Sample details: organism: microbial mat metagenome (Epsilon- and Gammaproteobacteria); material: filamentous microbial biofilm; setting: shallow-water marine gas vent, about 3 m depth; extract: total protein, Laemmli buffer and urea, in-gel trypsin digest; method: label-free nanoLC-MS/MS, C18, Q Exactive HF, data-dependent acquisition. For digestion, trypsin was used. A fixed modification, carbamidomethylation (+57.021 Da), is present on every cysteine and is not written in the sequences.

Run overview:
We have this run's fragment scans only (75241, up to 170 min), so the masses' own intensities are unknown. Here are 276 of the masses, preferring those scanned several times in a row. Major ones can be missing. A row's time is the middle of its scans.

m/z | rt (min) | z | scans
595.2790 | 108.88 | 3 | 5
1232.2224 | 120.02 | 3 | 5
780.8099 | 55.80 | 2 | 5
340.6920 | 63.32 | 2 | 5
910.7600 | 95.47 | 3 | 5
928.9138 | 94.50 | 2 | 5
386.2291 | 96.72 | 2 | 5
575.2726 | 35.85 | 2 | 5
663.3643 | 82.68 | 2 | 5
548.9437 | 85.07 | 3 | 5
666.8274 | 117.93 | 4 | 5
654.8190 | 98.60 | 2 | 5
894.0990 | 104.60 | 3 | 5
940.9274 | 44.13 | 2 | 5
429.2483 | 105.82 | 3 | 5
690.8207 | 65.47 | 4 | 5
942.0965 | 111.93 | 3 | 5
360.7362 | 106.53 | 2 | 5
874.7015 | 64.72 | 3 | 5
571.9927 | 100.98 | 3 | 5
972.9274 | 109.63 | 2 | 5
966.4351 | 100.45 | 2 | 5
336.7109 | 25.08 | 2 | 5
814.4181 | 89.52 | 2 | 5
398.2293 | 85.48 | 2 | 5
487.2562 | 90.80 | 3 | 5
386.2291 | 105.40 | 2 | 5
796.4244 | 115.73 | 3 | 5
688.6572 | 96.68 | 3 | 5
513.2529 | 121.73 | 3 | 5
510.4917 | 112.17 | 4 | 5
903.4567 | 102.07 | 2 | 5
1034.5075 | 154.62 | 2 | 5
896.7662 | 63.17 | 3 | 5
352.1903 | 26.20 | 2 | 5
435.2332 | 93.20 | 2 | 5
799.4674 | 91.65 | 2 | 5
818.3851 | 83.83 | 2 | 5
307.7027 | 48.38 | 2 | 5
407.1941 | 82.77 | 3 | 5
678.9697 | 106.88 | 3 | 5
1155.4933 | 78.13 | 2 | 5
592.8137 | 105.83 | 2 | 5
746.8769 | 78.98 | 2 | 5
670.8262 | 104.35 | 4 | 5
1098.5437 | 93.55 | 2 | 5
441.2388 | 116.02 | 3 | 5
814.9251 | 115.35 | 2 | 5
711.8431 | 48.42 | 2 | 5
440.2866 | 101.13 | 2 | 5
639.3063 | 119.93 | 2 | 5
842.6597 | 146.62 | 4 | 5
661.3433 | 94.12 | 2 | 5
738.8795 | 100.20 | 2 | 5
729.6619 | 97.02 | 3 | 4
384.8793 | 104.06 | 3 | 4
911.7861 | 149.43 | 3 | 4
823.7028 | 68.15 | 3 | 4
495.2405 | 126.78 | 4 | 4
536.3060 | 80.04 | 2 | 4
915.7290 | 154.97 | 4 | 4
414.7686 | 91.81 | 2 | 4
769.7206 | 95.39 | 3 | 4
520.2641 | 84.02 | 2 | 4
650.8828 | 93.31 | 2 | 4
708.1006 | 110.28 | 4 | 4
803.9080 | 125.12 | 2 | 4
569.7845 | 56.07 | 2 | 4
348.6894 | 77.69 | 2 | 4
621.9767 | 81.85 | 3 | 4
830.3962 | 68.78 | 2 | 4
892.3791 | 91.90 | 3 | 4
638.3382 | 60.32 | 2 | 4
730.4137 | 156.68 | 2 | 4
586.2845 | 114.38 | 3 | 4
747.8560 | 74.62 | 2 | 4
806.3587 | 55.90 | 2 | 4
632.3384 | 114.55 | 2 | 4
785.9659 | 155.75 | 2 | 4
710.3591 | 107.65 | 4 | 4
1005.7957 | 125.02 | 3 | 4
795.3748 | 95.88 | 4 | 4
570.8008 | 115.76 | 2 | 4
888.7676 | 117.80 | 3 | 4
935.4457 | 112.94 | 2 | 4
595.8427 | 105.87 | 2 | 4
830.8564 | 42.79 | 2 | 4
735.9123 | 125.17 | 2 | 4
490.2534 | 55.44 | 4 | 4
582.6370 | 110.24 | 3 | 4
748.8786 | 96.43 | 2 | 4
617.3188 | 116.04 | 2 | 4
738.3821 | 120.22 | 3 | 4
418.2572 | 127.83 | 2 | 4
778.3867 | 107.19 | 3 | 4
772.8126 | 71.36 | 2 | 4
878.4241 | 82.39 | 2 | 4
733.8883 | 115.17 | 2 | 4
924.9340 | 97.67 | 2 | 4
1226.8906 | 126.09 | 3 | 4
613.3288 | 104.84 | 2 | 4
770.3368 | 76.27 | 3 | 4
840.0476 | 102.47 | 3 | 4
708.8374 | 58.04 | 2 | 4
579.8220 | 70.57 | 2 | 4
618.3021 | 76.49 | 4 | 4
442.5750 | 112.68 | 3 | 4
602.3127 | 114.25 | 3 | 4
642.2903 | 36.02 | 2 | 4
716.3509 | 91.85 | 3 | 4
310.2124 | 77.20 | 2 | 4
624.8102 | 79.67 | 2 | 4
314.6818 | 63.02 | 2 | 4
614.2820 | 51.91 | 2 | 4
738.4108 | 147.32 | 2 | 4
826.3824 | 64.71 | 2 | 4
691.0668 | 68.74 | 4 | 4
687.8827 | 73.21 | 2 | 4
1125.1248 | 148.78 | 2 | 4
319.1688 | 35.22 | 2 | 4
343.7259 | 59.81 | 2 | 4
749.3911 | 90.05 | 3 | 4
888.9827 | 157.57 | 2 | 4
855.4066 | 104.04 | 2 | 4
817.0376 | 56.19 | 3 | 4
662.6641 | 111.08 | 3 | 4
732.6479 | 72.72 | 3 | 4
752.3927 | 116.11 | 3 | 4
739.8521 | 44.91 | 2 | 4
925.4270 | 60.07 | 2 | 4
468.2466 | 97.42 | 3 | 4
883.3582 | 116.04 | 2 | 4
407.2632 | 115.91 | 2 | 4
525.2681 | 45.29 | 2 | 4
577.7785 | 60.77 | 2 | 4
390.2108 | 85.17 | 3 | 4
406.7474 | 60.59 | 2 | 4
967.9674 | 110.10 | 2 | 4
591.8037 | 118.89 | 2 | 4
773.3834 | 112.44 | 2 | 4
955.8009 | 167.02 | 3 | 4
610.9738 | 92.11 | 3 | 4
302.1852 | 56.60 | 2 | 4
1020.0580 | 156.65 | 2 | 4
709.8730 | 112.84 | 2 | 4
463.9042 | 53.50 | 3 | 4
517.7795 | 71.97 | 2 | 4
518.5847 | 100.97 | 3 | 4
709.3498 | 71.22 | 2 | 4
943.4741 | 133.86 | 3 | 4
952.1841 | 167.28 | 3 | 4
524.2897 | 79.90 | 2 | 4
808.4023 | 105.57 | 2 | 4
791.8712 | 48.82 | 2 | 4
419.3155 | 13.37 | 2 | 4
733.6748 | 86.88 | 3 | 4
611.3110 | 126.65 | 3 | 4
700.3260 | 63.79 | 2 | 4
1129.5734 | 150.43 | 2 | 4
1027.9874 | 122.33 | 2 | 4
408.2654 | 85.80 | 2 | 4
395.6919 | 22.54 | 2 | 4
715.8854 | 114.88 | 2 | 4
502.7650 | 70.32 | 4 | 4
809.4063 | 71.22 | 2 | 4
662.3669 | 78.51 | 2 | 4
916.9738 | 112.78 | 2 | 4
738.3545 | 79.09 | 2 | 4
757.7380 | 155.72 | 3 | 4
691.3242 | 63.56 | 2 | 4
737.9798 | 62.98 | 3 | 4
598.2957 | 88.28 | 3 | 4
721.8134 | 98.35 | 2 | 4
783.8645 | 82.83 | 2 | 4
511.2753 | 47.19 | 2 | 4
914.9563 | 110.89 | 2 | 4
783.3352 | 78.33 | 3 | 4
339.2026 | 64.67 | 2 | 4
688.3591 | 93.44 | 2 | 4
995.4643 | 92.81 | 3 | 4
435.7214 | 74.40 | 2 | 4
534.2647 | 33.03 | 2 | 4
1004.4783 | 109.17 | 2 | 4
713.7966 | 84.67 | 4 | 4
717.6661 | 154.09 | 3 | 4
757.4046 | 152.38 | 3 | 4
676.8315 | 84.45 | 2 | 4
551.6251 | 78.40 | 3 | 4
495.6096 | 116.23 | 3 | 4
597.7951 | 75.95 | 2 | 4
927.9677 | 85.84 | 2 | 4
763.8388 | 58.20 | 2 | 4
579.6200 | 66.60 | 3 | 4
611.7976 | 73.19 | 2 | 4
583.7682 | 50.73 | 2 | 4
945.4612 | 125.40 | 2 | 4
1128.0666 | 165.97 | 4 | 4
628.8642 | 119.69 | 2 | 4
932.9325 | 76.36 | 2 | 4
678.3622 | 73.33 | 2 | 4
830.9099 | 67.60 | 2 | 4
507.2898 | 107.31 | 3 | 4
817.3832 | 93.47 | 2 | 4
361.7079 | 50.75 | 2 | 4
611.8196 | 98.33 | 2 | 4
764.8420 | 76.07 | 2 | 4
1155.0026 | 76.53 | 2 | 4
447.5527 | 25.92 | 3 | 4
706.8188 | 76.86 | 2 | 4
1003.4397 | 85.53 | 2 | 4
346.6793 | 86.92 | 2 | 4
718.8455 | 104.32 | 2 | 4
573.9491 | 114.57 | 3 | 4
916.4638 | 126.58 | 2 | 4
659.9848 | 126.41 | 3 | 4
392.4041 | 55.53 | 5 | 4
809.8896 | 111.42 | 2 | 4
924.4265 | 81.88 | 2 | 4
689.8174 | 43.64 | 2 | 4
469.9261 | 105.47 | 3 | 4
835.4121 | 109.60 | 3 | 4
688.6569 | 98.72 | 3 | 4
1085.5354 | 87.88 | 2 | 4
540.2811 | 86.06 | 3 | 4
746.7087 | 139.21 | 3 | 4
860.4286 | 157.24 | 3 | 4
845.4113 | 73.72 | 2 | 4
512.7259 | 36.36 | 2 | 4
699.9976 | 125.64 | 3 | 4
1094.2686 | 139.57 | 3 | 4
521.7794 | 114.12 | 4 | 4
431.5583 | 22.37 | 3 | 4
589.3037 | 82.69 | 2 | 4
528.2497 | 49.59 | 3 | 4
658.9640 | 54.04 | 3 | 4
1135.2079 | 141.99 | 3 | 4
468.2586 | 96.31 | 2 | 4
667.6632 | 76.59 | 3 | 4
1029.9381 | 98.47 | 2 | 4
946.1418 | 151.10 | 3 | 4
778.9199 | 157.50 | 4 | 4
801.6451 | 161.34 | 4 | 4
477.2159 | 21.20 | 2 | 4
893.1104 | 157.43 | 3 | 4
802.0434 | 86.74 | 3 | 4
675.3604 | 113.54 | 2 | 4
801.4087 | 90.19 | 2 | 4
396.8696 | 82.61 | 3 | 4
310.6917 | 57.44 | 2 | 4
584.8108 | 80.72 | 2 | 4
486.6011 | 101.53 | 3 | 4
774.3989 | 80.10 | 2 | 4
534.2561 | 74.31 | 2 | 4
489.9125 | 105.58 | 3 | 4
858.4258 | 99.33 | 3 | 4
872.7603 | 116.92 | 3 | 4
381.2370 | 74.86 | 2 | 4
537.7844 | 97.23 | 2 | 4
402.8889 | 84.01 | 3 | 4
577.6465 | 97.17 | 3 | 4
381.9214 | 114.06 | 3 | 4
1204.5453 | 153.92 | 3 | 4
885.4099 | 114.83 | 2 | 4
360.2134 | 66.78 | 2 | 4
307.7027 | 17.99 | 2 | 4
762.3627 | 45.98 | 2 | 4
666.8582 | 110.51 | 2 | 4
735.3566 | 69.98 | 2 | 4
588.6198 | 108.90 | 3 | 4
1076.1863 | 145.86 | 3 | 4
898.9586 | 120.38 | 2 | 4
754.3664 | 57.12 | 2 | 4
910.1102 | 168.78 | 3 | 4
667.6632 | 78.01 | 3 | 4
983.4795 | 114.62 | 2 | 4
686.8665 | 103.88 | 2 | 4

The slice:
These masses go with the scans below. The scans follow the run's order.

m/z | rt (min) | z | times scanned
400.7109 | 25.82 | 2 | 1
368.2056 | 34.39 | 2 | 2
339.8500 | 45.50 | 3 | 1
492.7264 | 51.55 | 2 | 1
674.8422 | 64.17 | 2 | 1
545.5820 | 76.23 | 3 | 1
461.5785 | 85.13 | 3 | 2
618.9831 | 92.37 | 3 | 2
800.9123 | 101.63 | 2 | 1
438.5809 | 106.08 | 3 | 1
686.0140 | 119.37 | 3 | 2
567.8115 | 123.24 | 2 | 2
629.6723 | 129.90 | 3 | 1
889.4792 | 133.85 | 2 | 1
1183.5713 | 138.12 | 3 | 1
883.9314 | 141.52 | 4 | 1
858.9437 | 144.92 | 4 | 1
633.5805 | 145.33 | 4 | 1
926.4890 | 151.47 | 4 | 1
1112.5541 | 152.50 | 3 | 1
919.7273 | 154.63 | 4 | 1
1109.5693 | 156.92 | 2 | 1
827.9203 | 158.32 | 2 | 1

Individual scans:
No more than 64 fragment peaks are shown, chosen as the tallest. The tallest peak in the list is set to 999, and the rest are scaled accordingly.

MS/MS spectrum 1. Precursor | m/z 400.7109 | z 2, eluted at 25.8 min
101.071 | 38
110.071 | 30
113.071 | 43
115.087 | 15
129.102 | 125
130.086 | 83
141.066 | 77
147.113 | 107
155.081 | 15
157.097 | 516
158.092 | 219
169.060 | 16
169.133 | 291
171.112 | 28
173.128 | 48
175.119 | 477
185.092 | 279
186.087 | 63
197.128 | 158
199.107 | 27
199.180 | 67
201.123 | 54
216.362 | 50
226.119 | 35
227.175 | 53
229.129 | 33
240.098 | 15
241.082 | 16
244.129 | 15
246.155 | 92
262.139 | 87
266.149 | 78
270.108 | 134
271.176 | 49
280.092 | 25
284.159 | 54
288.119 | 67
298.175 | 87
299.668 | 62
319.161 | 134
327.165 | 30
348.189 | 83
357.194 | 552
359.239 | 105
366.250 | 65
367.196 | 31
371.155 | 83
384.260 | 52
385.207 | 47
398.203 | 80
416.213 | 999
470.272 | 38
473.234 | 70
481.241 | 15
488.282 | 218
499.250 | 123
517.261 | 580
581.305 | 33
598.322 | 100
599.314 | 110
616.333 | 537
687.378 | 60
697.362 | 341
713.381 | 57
Peak assignments: y_1 (147.11); y_2 (262.14); y_3 (319.16); y_4 (416.21); y_5 (517.26); y_6 (616.33); y_7 (713.38); y_7^2 (357.19); b_2 (185.09); b_3 (284.16); b_4 (385.21); y_1-18 (129.10); y_1-17 (130.09); y_2-18 (244.13); y_4-18 (398.20); y_5-18 (499.25); y_6-18 (598.32); y_7-18^2 (348.19); b_3-18 (266.15); b_4-18 (367.20); a_2 (157.10); internal PG (155.08); internal PV-28 (169.13); internal TP-28 (171.11); internal VT-28 (173.13); internal PV (197.13); internal TP (199.11); internal VT (201.12); internal PGD (270.11); internal PVT (298.18); internal TPGD (371.16)
Peptide call: SPVTPGDK
Chance of being right: 0.99

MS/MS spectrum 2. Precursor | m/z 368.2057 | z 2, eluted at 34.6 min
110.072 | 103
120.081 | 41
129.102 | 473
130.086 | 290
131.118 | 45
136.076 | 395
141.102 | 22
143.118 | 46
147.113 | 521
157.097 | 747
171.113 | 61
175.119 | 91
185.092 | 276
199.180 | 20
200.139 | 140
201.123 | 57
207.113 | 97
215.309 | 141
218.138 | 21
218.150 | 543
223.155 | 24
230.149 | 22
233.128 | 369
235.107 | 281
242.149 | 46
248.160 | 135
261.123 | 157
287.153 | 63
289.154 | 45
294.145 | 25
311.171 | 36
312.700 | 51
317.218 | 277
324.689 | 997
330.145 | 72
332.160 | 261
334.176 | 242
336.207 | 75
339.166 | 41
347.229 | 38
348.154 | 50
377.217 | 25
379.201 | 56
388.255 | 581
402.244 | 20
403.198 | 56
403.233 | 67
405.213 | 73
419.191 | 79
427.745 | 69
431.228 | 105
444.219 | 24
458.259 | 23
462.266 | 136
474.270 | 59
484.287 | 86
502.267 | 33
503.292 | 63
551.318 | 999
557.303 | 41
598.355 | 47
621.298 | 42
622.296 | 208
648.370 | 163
Peak assignments: y_1 (147.11); y_2 (218.15); y_3 (317.22); y_4 (388.26); y_5 (551.32); y_6 (648.37); y_6^2 (324.69); b_2 (185.09); b_3 (348.15); b_4 (419.19); y_1-18 (129.10); y_1-17 (130.09); y_2-18 (200.14); y_2-17 (201.12); b_3-18 (330.15); a_2 (157.10); internal AV-28 (143.12); internal AV (171.11); internal YA-28 (207.11); internal PY-28 (233.13); internal YA (235.11); internal AVA (242.15); internal PY (261.12); internal PYA (332.16); internal YAV (334.18); internal YAVA (405.21); internal PYAV (431.23); internal PYAVA (502.27); Imm-Y (136.08)
Peptide call: SPYAVAK
Chance of being right: 0.95

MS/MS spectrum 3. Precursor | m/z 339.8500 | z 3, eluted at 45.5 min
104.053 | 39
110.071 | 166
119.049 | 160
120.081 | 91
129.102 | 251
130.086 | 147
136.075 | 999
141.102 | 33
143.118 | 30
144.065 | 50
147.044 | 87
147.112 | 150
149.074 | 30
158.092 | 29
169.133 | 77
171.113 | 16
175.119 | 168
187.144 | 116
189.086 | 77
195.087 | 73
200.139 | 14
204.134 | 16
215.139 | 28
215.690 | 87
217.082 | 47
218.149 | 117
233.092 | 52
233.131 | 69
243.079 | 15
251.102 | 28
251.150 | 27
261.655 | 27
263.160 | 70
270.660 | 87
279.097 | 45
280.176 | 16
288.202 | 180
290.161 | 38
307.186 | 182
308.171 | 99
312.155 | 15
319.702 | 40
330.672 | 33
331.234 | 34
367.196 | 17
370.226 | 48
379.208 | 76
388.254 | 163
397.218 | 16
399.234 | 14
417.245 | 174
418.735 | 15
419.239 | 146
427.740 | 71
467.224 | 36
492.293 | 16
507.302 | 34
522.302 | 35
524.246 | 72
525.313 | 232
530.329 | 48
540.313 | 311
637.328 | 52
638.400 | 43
Peak assignments: y_1 (147.11); y_2 (218.15); y_3 (331.23); y_4 (388.25); y_5 (525.31); y_5^2 (263.16); y_6 (638.40); y_6^2 (319.70); y_7^2 (370.23); y_8^2 (427.74); b_2 (279.10); y_1-18 (129.10); y_1-17 (130.09); y_2-18 (200.14); y_8-18^2 (418.74); a_2 (251.10); internal GI-28 (143.12); internal GI (171.11); internal TI-28 (187.14); internal DT-28 (189.09); internal HG (195.09); internal TI (215.14); internal DT (217.08); internal IH (251.15); internal IHG (308.17); internal HGIA (379.21); internal DTIH (467.22); Imm-H (110.07); Imm-Y (136.08)
Peptide call: YDTIHGIAK
Chance of being right: 0.99

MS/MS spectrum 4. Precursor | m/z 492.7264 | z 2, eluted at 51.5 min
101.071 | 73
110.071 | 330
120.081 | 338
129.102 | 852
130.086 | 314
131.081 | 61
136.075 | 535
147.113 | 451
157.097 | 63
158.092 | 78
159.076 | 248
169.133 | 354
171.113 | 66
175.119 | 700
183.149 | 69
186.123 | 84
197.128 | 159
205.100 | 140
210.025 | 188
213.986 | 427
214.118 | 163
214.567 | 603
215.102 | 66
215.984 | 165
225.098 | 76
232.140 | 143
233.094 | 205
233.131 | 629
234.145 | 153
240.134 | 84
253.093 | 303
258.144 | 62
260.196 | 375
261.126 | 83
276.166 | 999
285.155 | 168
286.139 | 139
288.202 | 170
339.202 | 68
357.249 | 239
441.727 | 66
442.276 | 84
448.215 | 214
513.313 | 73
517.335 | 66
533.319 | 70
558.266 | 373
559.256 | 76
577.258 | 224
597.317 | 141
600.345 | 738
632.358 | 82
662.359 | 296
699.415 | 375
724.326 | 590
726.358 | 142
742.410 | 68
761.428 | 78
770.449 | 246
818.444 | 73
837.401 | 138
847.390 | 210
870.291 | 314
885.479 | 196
Peak assignments: y_1 (175.12); y_2 (276.17); y_4 (448.22); y_5 (577.26); y_6 (724.33); y_7 (837.40); b_2 (261.13); y_1-17 (158.09); b_2-64 (197.13); a_2 (233.13); Imm-F (120.08)
Peptide call: M(ox)LFEGDTR
Chance of being right: 0.99

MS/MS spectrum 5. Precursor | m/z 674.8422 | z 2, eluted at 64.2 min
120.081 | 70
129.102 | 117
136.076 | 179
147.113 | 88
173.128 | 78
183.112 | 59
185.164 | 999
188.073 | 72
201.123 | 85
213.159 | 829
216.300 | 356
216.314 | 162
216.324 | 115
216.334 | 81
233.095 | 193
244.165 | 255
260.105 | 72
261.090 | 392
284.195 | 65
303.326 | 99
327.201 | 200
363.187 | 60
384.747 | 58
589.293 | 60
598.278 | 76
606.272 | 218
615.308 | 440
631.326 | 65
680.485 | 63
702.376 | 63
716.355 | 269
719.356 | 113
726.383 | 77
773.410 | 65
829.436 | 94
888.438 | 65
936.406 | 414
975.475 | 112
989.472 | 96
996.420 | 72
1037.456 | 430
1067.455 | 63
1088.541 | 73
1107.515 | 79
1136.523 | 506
Peak assignments: y_1 (147.11); y_3 (363.19); y_6 (606.27); y_7 (719.36); y_9 (936.41); y_10 (1037.46); y_11 (1136.52); b_2 (213.16); y_1-18 (129.10); a_2 (185.16); internal VT-28 (173.13); internal VT-18 (183.11); internal VT (201.12)
Peptide call: VIVTGCLGADSEK
Chance of being right: 0.99

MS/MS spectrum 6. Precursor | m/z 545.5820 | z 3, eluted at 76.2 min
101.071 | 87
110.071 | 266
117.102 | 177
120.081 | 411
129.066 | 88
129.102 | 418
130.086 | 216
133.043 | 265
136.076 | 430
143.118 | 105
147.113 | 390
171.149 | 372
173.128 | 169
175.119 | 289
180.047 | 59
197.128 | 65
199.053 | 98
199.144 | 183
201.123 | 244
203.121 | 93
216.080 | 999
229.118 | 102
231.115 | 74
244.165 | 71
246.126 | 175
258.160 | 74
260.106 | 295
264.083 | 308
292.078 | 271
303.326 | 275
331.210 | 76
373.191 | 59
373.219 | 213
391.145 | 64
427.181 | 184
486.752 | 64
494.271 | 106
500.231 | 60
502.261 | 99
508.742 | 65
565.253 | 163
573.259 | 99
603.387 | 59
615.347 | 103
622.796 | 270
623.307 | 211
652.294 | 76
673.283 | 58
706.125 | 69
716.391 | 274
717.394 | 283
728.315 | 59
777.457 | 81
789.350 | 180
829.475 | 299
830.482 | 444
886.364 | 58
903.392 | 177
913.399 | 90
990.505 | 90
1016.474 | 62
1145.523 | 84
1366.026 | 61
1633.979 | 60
Peak assignments: y_1 (147.11); y_5 (652.29); y_6 (789.35); y_7 (903.39); y_8 (1016.47); y_8^2 (508.74); y_9 (1145.52); y_9^2 (573.26); y_10^2 (622.80); b_2 (292.08); b_3 (391.15); y_1-18 (129.10); y_1-17 (130.09); y_7-17 (886.36); y_8-17^2 (500.23); a_1 (133.04); a_2 (264.08); Imm-H (110.07); Imm-F (120.08)
Peptide call: CMVVEINHEDNFK
Chance of being right: 0.99

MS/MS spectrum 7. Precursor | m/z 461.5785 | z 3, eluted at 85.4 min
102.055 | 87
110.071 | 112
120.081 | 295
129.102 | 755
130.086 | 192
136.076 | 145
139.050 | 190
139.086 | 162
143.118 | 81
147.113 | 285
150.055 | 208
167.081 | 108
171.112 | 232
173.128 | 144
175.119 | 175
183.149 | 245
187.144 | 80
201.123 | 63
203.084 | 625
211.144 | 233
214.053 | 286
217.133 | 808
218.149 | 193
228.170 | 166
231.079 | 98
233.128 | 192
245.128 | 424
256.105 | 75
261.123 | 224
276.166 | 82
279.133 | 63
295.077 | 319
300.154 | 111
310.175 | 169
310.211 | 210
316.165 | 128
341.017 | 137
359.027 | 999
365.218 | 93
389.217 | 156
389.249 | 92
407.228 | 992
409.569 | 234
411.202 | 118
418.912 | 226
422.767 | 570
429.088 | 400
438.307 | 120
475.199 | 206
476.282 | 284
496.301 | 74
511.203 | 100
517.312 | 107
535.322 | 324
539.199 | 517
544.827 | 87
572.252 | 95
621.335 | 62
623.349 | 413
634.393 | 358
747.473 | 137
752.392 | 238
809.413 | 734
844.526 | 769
Peak assignments: y_1 (147.11); y_2 (310.18); y_3 (407.23); y_4 (535.32); y_5 (634.39); y_6 (747.47); y_7 (844.53); y_7^2 (422.77); y_8^2 (496.30); y_9^2 (544.83); b_2 (295.08); b_4 (539.20); y_1-18 (129.10); y_1-17 (130.09); y_3-18 (389.22); y_4-18 (517.31); b_2-64 (231.08); b_4-64 (475.20); b_5-64 (572.25); a_4 (511.20); internal PIV (310.21); internal PIVK (438.31); Imm-F (120.08); Imm-Y (136.08)
Peptide call: M(ox)M(ox)PFPIVKPYK
Chance of being right: 0.99

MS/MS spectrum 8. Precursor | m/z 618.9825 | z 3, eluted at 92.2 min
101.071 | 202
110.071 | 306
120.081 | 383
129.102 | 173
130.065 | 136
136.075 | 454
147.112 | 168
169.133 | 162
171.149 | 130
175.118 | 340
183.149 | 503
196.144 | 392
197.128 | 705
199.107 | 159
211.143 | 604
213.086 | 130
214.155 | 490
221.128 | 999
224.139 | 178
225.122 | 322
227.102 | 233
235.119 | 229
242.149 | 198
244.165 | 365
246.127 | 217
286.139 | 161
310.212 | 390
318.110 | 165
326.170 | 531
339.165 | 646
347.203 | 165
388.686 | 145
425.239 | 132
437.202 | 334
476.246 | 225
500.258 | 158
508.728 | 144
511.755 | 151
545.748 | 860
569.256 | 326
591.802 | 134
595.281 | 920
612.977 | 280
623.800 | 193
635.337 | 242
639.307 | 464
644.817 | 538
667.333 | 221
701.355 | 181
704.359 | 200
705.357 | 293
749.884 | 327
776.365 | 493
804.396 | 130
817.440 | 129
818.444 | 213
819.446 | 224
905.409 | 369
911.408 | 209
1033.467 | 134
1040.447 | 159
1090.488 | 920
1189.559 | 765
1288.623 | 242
Peak assignments: nothing assigned
Peptide call: unknown

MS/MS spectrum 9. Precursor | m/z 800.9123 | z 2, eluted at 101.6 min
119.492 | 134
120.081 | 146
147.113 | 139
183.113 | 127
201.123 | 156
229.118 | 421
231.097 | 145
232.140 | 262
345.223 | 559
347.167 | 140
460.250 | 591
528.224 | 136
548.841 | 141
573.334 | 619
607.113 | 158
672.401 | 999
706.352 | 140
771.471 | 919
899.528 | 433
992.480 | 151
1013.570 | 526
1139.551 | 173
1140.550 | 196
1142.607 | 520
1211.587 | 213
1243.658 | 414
Peak assignments: y_2 (232.14); y_3 (345.22); y_4 (460.25); y_5 (573.33); y_6 (672.40); y_7 (771.47); y_8 (899.53); y_9 (1013.57); y_10 (1142.61); y_11 (1243.66); b_2 (229.12); a_2 (201.12); internal ET (231.10)
Peptide call: IDETENQVVIDIGR
Chance of being right: 0.99

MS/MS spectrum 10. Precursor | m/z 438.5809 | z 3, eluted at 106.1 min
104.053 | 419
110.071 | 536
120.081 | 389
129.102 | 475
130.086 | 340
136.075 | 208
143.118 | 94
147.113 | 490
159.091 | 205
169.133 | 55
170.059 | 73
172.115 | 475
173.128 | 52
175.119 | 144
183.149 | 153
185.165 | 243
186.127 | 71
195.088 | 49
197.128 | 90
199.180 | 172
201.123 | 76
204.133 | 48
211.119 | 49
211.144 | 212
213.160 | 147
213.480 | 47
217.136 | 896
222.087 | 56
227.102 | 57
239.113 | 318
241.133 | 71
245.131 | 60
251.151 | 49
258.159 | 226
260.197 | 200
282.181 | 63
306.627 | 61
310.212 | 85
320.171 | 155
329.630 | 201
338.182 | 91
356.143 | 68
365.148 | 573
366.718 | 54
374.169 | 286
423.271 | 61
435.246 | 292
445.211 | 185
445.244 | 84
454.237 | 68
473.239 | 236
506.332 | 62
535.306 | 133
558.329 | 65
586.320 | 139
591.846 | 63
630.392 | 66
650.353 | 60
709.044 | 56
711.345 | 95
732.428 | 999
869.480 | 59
Peak assignments: y_1 (147.11); y_2 (260.20); y_4 (506.33); y_6 (732.43); y_6^2 (366.72); y_7 (869.48); y_7^2 (435.25); y_9^2 (535.31); y_10^2 (591.85); b_2 (245.13); b_4 (445.24); y_1-18 (129.10); y_1-17 (130.09); a_2 (217.14); internal VT-28 (173.13); internal LV-28 (185.17); internal VT (201.12); internal TH-28 (211.12); internal LV (213.16); internal PE (227.10); internal TH (239.11); internal VTH-18 (320.17); internal VTH (338.18); internal PEF (374.17); internal PEFV (473.24); internal PEFVL (586.32); Imm-M (104.05); Imm-H (110.07); Imm-F (120.08)
Peptide call: MLVTHPEFVLK
Chance of being right: 0.99

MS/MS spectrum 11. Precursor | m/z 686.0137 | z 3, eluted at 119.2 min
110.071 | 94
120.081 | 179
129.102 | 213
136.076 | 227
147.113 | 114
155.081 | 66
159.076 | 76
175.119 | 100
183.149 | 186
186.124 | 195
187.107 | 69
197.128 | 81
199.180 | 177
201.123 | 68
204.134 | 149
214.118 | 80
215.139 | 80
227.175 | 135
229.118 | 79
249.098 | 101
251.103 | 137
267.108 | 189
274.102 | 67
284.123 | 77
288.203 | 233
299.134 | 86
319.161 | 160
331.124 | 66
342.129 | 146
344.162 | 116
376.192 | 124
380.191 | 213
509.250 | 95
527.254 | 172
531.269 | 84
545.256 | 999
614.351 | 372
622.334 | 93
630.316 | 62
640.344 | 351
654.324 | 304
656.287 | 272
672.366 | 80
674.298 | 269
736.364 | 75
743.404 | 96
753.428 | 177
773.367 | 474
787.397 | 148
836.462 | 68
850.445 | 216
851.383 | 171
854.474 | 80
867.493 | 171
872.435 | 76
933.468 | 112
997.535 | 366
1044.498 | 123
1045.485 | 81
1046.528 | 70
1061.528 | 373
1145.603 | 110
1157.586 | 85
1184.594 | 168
Peak assignments: y_1 (147.11); y_2 (204.13); y_3 (319.16); y_5 (545.26); y_6 (674.30); y_7 (773.37); y_8 (872.44); b_2 (267.11); b_3 (380.19); b_5 (640.34); b_6 (753.43); b_7 (854.47); b_11 (1184.59); y_1-18 (129.10); y_2-18 (186.12); y_2-17 (187.11); y_6-18 (656.29); b_2-18 (249.10); b_4-18 (509.25); b_5-18 (622.33); b_7-18 (836.46); internal TG (159.08); internal LT-18 (197.13); internal IL-28 (199.18); internal VE-28 (201.12); internal LT (215.14); internal IL (227.18); internal VE (229.12); internal TGD (274.10); internal GTGD (331.12); internal PED (342.13); Imm-H (110.07); Imm-F (120.08)
Peptide call: EHIFILTGTGDVVEPEDGK
Chance of being right: 0.99

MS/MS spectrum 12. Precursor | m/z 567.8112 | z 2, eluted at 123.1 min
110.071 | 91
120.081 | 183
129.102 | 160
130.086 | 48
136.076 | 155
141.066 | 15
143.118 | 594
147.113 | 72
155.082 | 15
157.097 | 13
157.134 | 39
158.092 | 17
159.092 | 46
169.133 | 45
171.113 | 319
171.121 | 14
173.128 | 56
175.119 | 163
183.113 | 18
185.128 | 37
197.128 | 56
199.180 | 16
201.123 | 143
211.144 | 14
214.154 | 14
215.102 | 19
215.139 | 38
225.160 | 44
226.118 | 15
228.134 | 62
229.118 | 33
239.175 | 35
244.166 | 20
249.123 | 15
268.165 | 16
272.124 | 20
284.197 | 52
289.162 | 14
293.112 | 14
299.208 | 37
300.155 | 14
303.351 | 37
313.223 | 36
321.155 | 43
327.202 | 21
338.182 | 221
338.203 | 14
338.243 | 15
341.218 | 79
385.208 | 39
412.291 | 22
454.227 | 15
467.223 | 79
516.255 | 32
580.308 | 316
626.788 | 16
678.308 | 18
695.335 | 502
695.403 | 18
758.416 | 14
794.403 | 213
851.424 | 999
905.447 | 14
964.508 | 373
Peak assignments: y_1 (175.12); y_2 (338.18); y_3 (467.22); y_4 (580.31); y_5 (695.34); y_6 (794.40); y_7 (851.42); y_8 (964.51); b_2 (171.11); b_3 (284.20); b_4 (341.22); y_1-17 (158.09); y_2-17 (321.16); y_5-17 (678.31); a_2 (143.12); a_4 (313.22); internal GV-28 (129.10); internal GV (157.10); internal DL-28 (201.12); internal VD (215.10); internal DL (229.12); internal GVD (272.12); internal EY (293.11); internal LGVD (385.21); Imm-Y (136.08)
Peptide call: GILGVDLEYR
Chance of being right: 0.99

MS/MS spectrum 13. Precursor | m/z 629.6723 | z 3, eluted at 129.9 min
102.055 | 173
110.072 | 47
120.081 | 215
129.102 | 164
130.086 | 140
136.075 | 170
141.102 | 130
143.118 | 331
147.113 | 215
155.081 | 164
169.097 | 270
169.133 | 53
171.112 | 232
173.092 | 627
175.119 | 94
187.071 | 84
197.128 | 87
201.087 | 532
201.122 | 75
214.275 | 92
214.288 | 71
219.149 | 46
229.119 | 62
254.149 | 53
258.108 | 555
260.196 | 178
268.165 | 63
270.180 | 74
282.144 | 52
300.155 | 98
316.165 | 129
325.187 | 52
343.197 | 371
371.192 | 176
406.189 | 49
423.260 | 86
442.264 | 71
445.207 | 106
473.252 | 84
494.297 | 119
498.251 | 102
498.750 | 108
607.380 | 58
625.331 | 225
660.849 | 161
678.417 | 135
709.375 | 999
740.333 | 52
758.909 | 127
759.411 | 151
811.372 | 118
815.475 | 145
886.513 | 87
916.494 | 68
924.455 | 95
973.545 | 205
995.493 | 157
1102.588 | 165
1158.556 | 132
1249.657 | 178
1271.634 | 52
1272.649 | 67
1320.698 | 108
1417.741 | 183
Peak assignments: y_1 (147.11); y_2 (260.20); y_3 (423.26); y_4 (494.30); y_5 (607.38); y_6 (678.42); y_7 (815.48); y_8 (886.51); y_9 (973.55); y_10 (1102.59); y_11 (1249.66); y_11^2 (625.33); y_12 (1320.70); y_12^2 (660.85); y_13 (1417.74); y_13^2 (709.38); y_14^2 (758.91); b_2 (201.09); b_3 (258.11); b_4 (371.19); y_1-18 (129.10); y_1-17 (130.09); a_2 (173.09); a_4 (343.20); internal PA-28 (141.10); internal GI-28 (143.12); internal PA (169.10); internal VP-28 (169.13); internal GI (171.11); internal EG (187.07); internal VP (197.13); internal VPA (268.17); internal GIV (270.18); internal EGI-18 (282.14); internal EGI (300.16); internal PAF (316.17); internal PAFE (445.21); Imm-E (102.06); Imm-H (110.07); Imm-F (120.08); Imm-Y (136.08); y_14^2 13C (759.41)
Peptide call: AEGIVPAFESAHAIAYLK
Chance of being right: 0.99

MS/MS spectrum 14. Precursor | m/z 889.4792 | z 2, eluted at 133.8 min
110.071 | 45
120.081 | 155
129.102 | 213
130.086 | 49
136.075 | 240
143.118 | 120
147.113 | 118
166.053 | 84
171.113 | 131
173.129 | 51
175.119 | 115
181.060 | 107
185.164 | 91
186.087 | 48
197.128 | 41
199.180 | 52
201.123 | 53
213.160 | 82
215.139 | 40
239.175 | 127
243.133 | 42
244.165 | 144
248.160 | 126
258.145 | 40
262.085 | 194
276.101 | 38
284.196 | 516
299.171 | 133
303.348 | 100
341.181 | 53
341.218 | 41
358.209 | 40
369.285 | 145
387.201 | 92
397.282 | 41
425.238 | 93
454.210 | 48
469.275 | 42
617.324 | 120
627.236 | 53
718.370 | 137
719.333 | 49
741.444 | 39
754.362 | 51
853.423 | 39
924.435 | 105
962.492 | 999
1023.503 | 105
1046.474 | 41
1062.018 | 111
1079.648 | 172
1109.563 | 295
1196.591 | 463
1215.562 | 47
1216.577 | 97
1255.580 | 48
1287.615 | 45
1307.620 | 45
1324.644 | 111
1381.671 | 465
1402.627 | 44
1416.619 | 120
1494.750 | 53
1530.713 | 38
Peak assignments: y_1 (147.11); y_2 (244.17); y_3 (358.21); y_6 (617.32); y_7 (718.37); y_9 (962.49); y_10 (1109.56); y_11 (1196.59); y_12 (1324.64); y_13 (1381.67); y_14 (1494.75); b_2 (171.11); b_3 (284.20); b_4 (397.28); y_1-18 (129.10); y_1-17 (130.09); y_3-17 (341.18); y_12-17 (1307.62); a_2 (143.12); a_4 (369.29); internal GQ (186.09); internal IGQ (299.17); internal GIIG (341.22); Imm-F (120.08)
Peptide call: IGIIGQSFPFTSTANPK
Chance of being right: 0.99

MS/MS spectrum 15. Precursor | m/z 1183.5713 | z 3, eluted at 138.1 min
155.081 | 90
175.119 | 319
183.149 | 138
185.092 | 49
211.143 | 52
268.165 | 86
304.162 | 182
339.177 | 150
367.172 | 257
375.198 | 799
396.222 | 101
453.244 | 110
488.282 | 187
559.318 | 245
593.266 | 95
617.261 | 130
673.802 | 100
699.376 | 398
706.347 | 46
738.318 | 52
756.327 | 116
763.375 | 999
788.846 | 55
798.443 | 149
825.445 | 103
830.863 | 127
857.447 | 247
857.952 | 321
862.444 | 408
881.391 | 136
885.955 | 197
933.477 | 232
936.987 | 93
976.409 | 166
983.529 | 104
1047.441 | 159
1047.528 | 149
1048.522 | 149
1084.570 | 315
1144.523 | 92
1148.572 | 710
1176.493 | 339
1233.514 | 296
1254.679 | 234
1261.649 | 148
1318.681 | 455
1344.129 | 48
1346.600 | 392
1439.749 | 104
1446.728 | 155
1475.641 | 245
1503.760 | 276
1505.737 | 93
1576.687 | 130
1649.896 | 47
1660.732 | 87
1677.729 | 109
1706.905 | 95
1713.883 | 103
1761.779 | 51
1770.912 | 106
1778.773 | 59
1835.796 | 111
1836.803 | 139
Peak assignments: nothing assigned
Peptide call: not identified

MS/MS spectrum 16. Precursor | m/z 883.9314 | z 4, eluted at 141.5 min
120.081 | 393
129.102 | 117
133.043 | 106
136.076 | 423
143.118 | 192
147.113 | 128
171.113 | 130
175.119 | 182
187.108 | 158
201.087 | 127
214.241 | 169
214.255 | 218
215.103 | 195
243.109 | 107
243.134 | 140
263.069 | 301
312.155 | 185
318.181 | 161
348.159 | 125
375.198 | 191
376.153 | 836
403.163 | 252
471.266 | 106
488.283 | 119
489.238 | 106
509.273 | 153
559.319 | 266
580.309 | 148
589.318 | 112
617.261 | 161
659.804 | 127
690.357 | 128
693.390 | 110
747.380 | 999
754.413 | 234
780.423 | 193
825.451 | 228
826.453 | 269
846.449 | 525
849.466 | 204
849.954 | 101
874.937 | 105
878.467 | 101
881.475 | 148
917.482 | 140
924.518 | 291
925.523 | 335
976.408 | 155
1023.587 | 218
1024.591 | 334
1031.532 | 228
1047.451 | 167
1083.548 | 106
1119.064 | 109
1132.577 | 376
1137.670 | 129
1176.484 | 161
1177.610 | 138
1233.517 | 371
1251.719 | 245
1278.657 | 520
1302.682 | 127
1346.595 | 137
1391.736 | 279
Peak assignments: nothing assigned
Peptide call: no peptide assigned

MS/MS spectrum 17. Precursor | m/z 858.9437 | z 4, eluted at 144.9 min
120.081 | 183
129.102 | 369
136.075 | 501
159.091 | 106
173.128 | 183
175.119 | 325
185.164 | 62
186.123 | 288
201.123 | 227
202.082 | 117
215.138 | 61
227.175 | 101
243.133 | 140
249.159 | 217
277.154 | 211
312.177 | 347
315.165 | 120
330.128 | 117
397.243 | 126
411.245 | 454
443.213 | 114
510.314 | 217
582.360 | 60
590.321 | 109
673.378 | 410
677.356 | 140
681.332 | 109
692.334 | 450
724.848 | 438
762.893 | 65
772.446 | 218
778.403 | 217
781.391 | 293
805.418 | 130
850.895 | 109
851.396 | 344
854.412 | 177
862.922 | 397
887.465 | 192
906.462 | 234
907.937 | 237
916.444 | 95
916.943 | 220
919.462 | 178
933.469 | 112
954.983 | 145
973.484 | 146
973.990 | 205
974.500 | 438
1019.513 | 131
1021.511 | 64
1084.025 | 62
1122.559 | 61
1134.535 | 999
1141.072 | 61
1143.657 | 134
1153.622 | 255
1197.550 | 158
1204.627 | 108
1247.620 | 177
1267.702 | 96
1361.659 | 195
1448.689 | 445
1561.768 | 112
Peak assignments: y_1 (175.12); y_2 (312.18); y_3 (411.25); y_4 (510.31); y_5 (673.38); y_6 (772.45); y_7 (887.47); y_8 (974.50); y_9 (1134.54); y_10 (1247.62); y_11 (1361.66); y_11^2 (681.33); y_12 (1448.69); y_12^2 (724.85); y_13 (1561.77); y_13^2 (781.39); y_14^2 (862.92); y_15^2 (919.46); y_16^2 (954.98); y_17^2 (1019.51); y_18^2 (1084.03); b_2 (186.12); b_6 (582.36); b_13 (1153.62); b_16^2 (762.89); y_14-17^2 (854.41); internal VT-28 (173.13); internal VT (201.12); internal SN (202.08); internal LE-28 (215.14); internal LE (243.13); internal LY-28 (249.16); internal LY (277.15); internal LSN (315.17); internal EEA (330.13); internal PVTV (397.24); internal ALEE (443.21); Imm-Y (136.08)
Peptide call: GKPVTVLGGGDTALEEALYLSNICSDVYVVHR
Chance of being right: 0.99

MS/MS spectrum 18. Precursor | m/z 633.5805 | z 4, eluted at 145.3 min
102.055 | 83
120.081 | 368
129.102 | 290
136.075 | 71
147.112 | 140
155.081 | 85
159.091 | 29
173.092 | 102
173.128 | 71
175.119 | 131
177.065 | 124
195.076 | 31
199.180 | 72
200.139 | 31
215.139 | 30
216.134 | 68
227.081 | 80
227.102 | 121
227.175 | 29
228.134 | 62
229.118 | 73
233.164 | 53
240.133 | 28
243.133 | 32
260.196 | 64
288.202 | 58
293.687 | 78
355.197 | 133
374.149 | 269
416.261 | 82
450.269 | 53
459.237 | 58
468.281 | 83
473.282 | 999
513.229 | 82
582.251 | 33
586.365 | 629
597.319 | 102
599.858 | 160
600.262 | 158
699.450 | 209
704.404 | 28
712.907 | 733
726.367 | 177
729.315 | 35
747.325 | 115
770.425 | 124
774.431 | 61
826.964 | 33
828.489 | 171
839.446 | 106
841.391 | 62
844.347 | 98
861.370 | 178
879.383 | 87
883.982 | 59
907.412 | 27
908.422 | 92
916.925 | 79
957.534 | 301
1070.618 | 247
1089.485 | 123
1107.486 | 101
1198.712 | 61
Peak assignments: y_1 (175.12); y_2 (288.20); y_3 (416.26); y_4 (473.28); y_5 (586.37); y_5^2 (293.69); y_6 (699.45); y_7 (828.49); y_8 (957.53); y_9 (1070.62); y_10 (1198.71); y_10^2 (599.86); y_12^2 (712.91); y_13^2 (770.43); y_14^2 (826.96); y_15^2 (883.98); b_8 (879.38); b_10 (1107.49); b_16^2 (916.93); b_5-18 (513.23); b_6-18 (600.26); b_7-18 (747.33); b_8-18 (861.37); b_10-18 (1089.49); b_16-17^2 (908.42); a_1 (102.06); a_2 (173.09); internal IL-28 (199.18); internal NL-28 (200.14); internal LE-28 (215.14); internal SK (216.13); internal PE (227.10); internal IL (227.18); internal NL (228.13); internal LD (229.12); internal LE (243.13); internal PEK (355.20); internal PEKL (468.28); internal PEKLE (597.32); internal PEKLEE (726.37); Imm-F (120.08)
Peptide call: EASKDSFNLDPEKLEEILGQIR
Chance of being right: 0.99

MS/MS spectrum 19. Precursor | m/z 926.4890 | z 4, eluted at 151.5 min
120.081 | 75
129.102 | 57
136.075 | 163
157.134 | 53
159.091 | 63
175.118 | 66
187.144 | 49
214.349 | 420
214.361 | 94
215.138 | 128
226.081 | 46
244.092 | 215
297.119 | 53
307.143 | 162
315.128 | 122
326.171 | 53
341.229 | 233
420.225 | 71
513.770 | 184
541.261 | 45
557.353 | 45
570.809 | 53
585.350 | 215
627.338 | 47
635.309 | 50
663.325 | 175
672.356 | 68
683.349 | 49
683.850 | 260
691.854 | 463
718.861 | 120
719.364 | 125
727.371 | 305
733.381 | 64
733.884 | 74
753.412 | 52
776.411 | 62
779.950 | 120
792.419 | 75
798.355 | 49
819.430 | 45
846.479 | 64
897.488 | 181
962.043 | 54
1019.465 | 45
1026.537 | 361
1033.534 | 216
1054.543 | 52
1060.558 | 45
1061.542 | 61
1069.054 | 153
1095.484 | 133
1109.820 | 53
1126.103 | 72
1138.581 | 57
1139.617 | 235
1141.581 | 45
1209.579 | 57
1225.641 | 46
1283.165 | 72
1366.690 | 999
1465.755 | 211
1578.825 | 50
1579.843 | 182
Peak assignments: y_18^2 (1033.53); y_19^2 (1069.05); y_22^2 (1225.64); b_3 (341.23); b_5 (585.35); b_8 (897.49); b_9 (1026.54); b_9^2 (513.77); b_10 (1139.62); b_11^2 (627.34); b_12^2 (691.85); b_13^2 (727.37); b_15^2 (819.43); y_1-18 (129.10); y_19-17^2 (1060.56); b_12-17^2 (683.35); b_13-17^2 (718.86); a_2 (157.13); a_5 (557.35); internal NEA-18 (297.12); internal NEA (315.13); Imm-F (120.08); Imm-W (159.09); b_13-17^2 13C (719.36)
Peptide call: AIRPFPTNEINEALAGSE(me)CVIVPE(me)HNIIGWLSK
Chance of being right: 0.30

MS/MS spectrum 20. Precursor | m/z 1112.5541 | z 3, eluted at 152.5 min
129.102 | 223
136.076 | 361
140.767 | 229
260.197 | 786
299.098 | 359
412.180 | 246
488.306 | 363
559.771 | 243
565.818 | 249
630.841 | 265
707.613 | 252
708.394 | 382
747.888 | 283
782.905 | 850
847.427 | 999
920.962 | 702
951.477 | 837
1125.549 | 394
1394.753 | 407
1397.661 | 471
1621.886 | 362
Peak assignments: nothing assigned
Peptide call: no peptide assigned

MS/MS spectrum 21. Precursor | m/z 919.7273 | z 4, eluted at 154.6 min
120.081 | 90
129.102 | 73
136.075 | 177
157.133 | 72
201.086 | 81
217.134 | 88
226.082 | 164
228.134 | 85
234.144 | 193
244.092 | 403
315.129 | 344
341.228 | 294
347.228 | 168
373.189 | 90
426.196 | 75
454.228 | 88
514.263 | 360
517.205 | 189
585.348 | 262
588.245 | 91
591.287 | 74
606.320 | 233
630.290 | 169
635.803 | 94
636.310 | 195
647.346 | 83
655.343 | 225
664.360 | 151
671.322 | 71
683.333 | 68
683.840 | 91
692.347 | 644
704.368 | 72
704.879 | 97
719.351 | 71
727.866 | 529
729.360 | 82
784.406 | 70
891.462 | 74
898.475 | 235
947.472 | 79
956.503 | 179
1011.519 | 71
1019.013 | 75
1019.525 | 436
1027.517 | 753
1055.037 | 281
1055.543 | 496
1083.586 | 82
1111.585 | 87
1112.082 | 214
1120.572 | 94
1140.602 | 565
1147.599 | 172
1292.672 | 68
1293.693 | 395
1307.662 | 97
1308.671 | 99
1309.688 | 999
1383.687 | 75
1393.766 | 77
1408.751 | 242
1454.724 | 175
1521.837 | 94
Peak assignments: y_2 (234.14); y_3 (347.23); y_11 (1293.69); y_11^2 (647.35); y_18^2 (1019.53); y_19^2 (1055.04); y_20^2 (1111.59); b_3 (341.23); b_5 (585.35); b_8 (898.48); b_9 (1027.52); b_9^2 (514.26); b_10 (1140.60); b_12 (1383.69); b_12^2 (692.35); b_13 (1454.72); b_13^2 (727.87); b_14^2 (784.41); y_1-18 (129.10); b_12-17^2 (683.84); b_13-17^2 (719.35); b_18-18^2 (947.47); a_2 (157.13); internal EA (201.09); internal NE-18 (226.08); internal IN (228.13); internal NE (244.09); internal NEA (315.13); internal CVI (373.19); internal PEHNI (591.29); internal PEHNII (704.37); Imm-F (120.08); y_19^2 13C (1055.54); y_20^2 13C (1112.08)
Peptide call: AIRPFPTN(deam)EINEALAGSECVIVPEHNIIGWLSK
Chance of being right: 0.85

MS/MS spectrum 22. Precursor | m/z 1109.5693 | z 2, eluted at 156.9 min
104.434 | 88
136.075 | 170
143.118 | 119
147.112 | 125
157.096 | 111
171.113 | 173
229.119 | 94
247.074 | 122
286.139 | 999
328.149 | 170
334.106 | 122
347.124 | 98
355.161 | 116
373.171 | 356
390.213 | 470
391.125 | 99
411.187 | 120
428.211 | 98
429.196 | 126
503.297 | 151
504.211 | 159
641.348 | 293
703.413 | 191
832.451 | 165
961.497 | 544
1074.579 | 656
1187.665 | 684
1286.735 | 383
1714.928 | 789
Peak assignments: y_1 (147.11); y_3 (390.21); y_4 (503.30); y_6 (703.41); y_7 (832.45); y_8 (961.50); y_9 (1074.58); y_10 (1187.67); y_11 (1286.74); y_15 (1714.93); b_2 (171.11); b_3 (286.14); b_5 (504.21); a_2 (143.12); internal LD (229.12); internal DM (247.07); internal DMS (334.11); internal PTTE (429.20); internal PTTEVL (641.35)
Peptide call: GLDMSPTTEVLLEESLLGWK
Chance of being right: 0.95

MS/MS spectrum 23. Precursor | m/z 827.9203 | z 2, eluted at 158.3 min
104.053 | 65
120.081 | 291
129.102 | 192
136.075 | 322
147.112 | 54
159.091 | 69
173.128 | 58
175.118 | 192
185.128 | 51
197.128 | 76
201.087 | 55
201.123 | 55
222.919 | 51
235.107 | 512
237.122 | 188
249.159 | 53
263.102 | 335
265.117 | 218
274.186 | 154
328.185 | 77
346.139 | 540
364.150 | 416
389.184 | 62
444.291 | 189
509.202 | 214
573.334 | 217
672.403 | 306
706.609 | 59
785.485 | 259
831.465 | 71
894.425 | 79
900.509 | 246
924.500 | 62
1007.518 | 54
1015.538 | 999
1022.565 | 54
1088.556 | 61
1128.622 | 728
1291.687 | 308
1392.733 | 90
Peak assignments: y_1 (175.12); y_2 (274.19); y_4 (444.29); y_5 (573.33); y_6 (672.40); y_7 (785.49); y_8 (900.51); y_9 (1015.54); y_10 (1128.62); y_11 (1291.69); y_12 (1392.73); b_2 (263.10); b_3 (364.15); b_3-18 (346.14); b_4-18 (509.20); a_2 (235.11); internal TY-28 (237.12); internal TY (265.12); internal DIV (328.19); Imm-F (120.08); Imm-Y (136.08)
Peptide call: DFTYIDDIVEGIVR
Chance of being right: 0.99

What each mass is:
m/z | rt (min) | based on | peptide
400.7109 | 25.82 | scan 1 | SPVTPGDK
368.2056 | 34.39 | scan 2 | SPYAVAK
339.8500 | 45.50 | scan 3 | YDTIHGIAK
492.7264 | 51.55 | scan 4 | M(ox)LFEGDTR
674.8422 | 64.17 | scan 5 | VIVTGCLGADSEK
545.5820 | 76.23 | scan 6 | CMVVEINHEDNFK
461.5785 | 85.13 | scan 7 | M(ox)M(ox)PFPIVKPYK
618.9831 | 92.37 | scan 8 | unknown
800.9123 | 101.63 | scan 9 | IDETENQVVIDIGR
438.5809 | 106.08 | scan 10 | MLVTHPEFVLK
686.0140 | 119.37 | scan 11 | EHIFILTGTGDVVEPEDGK
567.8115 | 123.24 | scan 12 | GILGVDLEYR
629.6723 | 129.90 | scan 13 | AEGIVPAFESAHAIAYLK
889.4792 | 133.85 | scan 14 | IGIIGQSFPFTSTANPK
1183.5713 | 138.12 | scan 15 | unknown
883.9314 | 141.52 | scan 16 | unknown
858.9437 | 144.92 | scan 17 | GKPVTVLGGGDTALEEALYLSNICSDVYVVHR
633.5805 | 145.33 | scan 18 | EASKDSFNLDPEKLEEILGQIR
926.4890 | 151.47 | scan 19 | AIRPFPTNEINEALAGSE(me)CVIVPE(me)HNIIGWLSK (only a guess)
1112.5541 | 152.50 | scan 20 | unknown
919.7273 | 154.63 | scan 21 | AIRPFPTN(deam)EINEALAGSECVIVPEHNIIGWLSK
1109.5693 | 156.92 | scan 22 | GLDMSPTTEVLLEESLLGWK
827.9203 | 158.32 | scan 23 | DFTYIDDIVEGIVR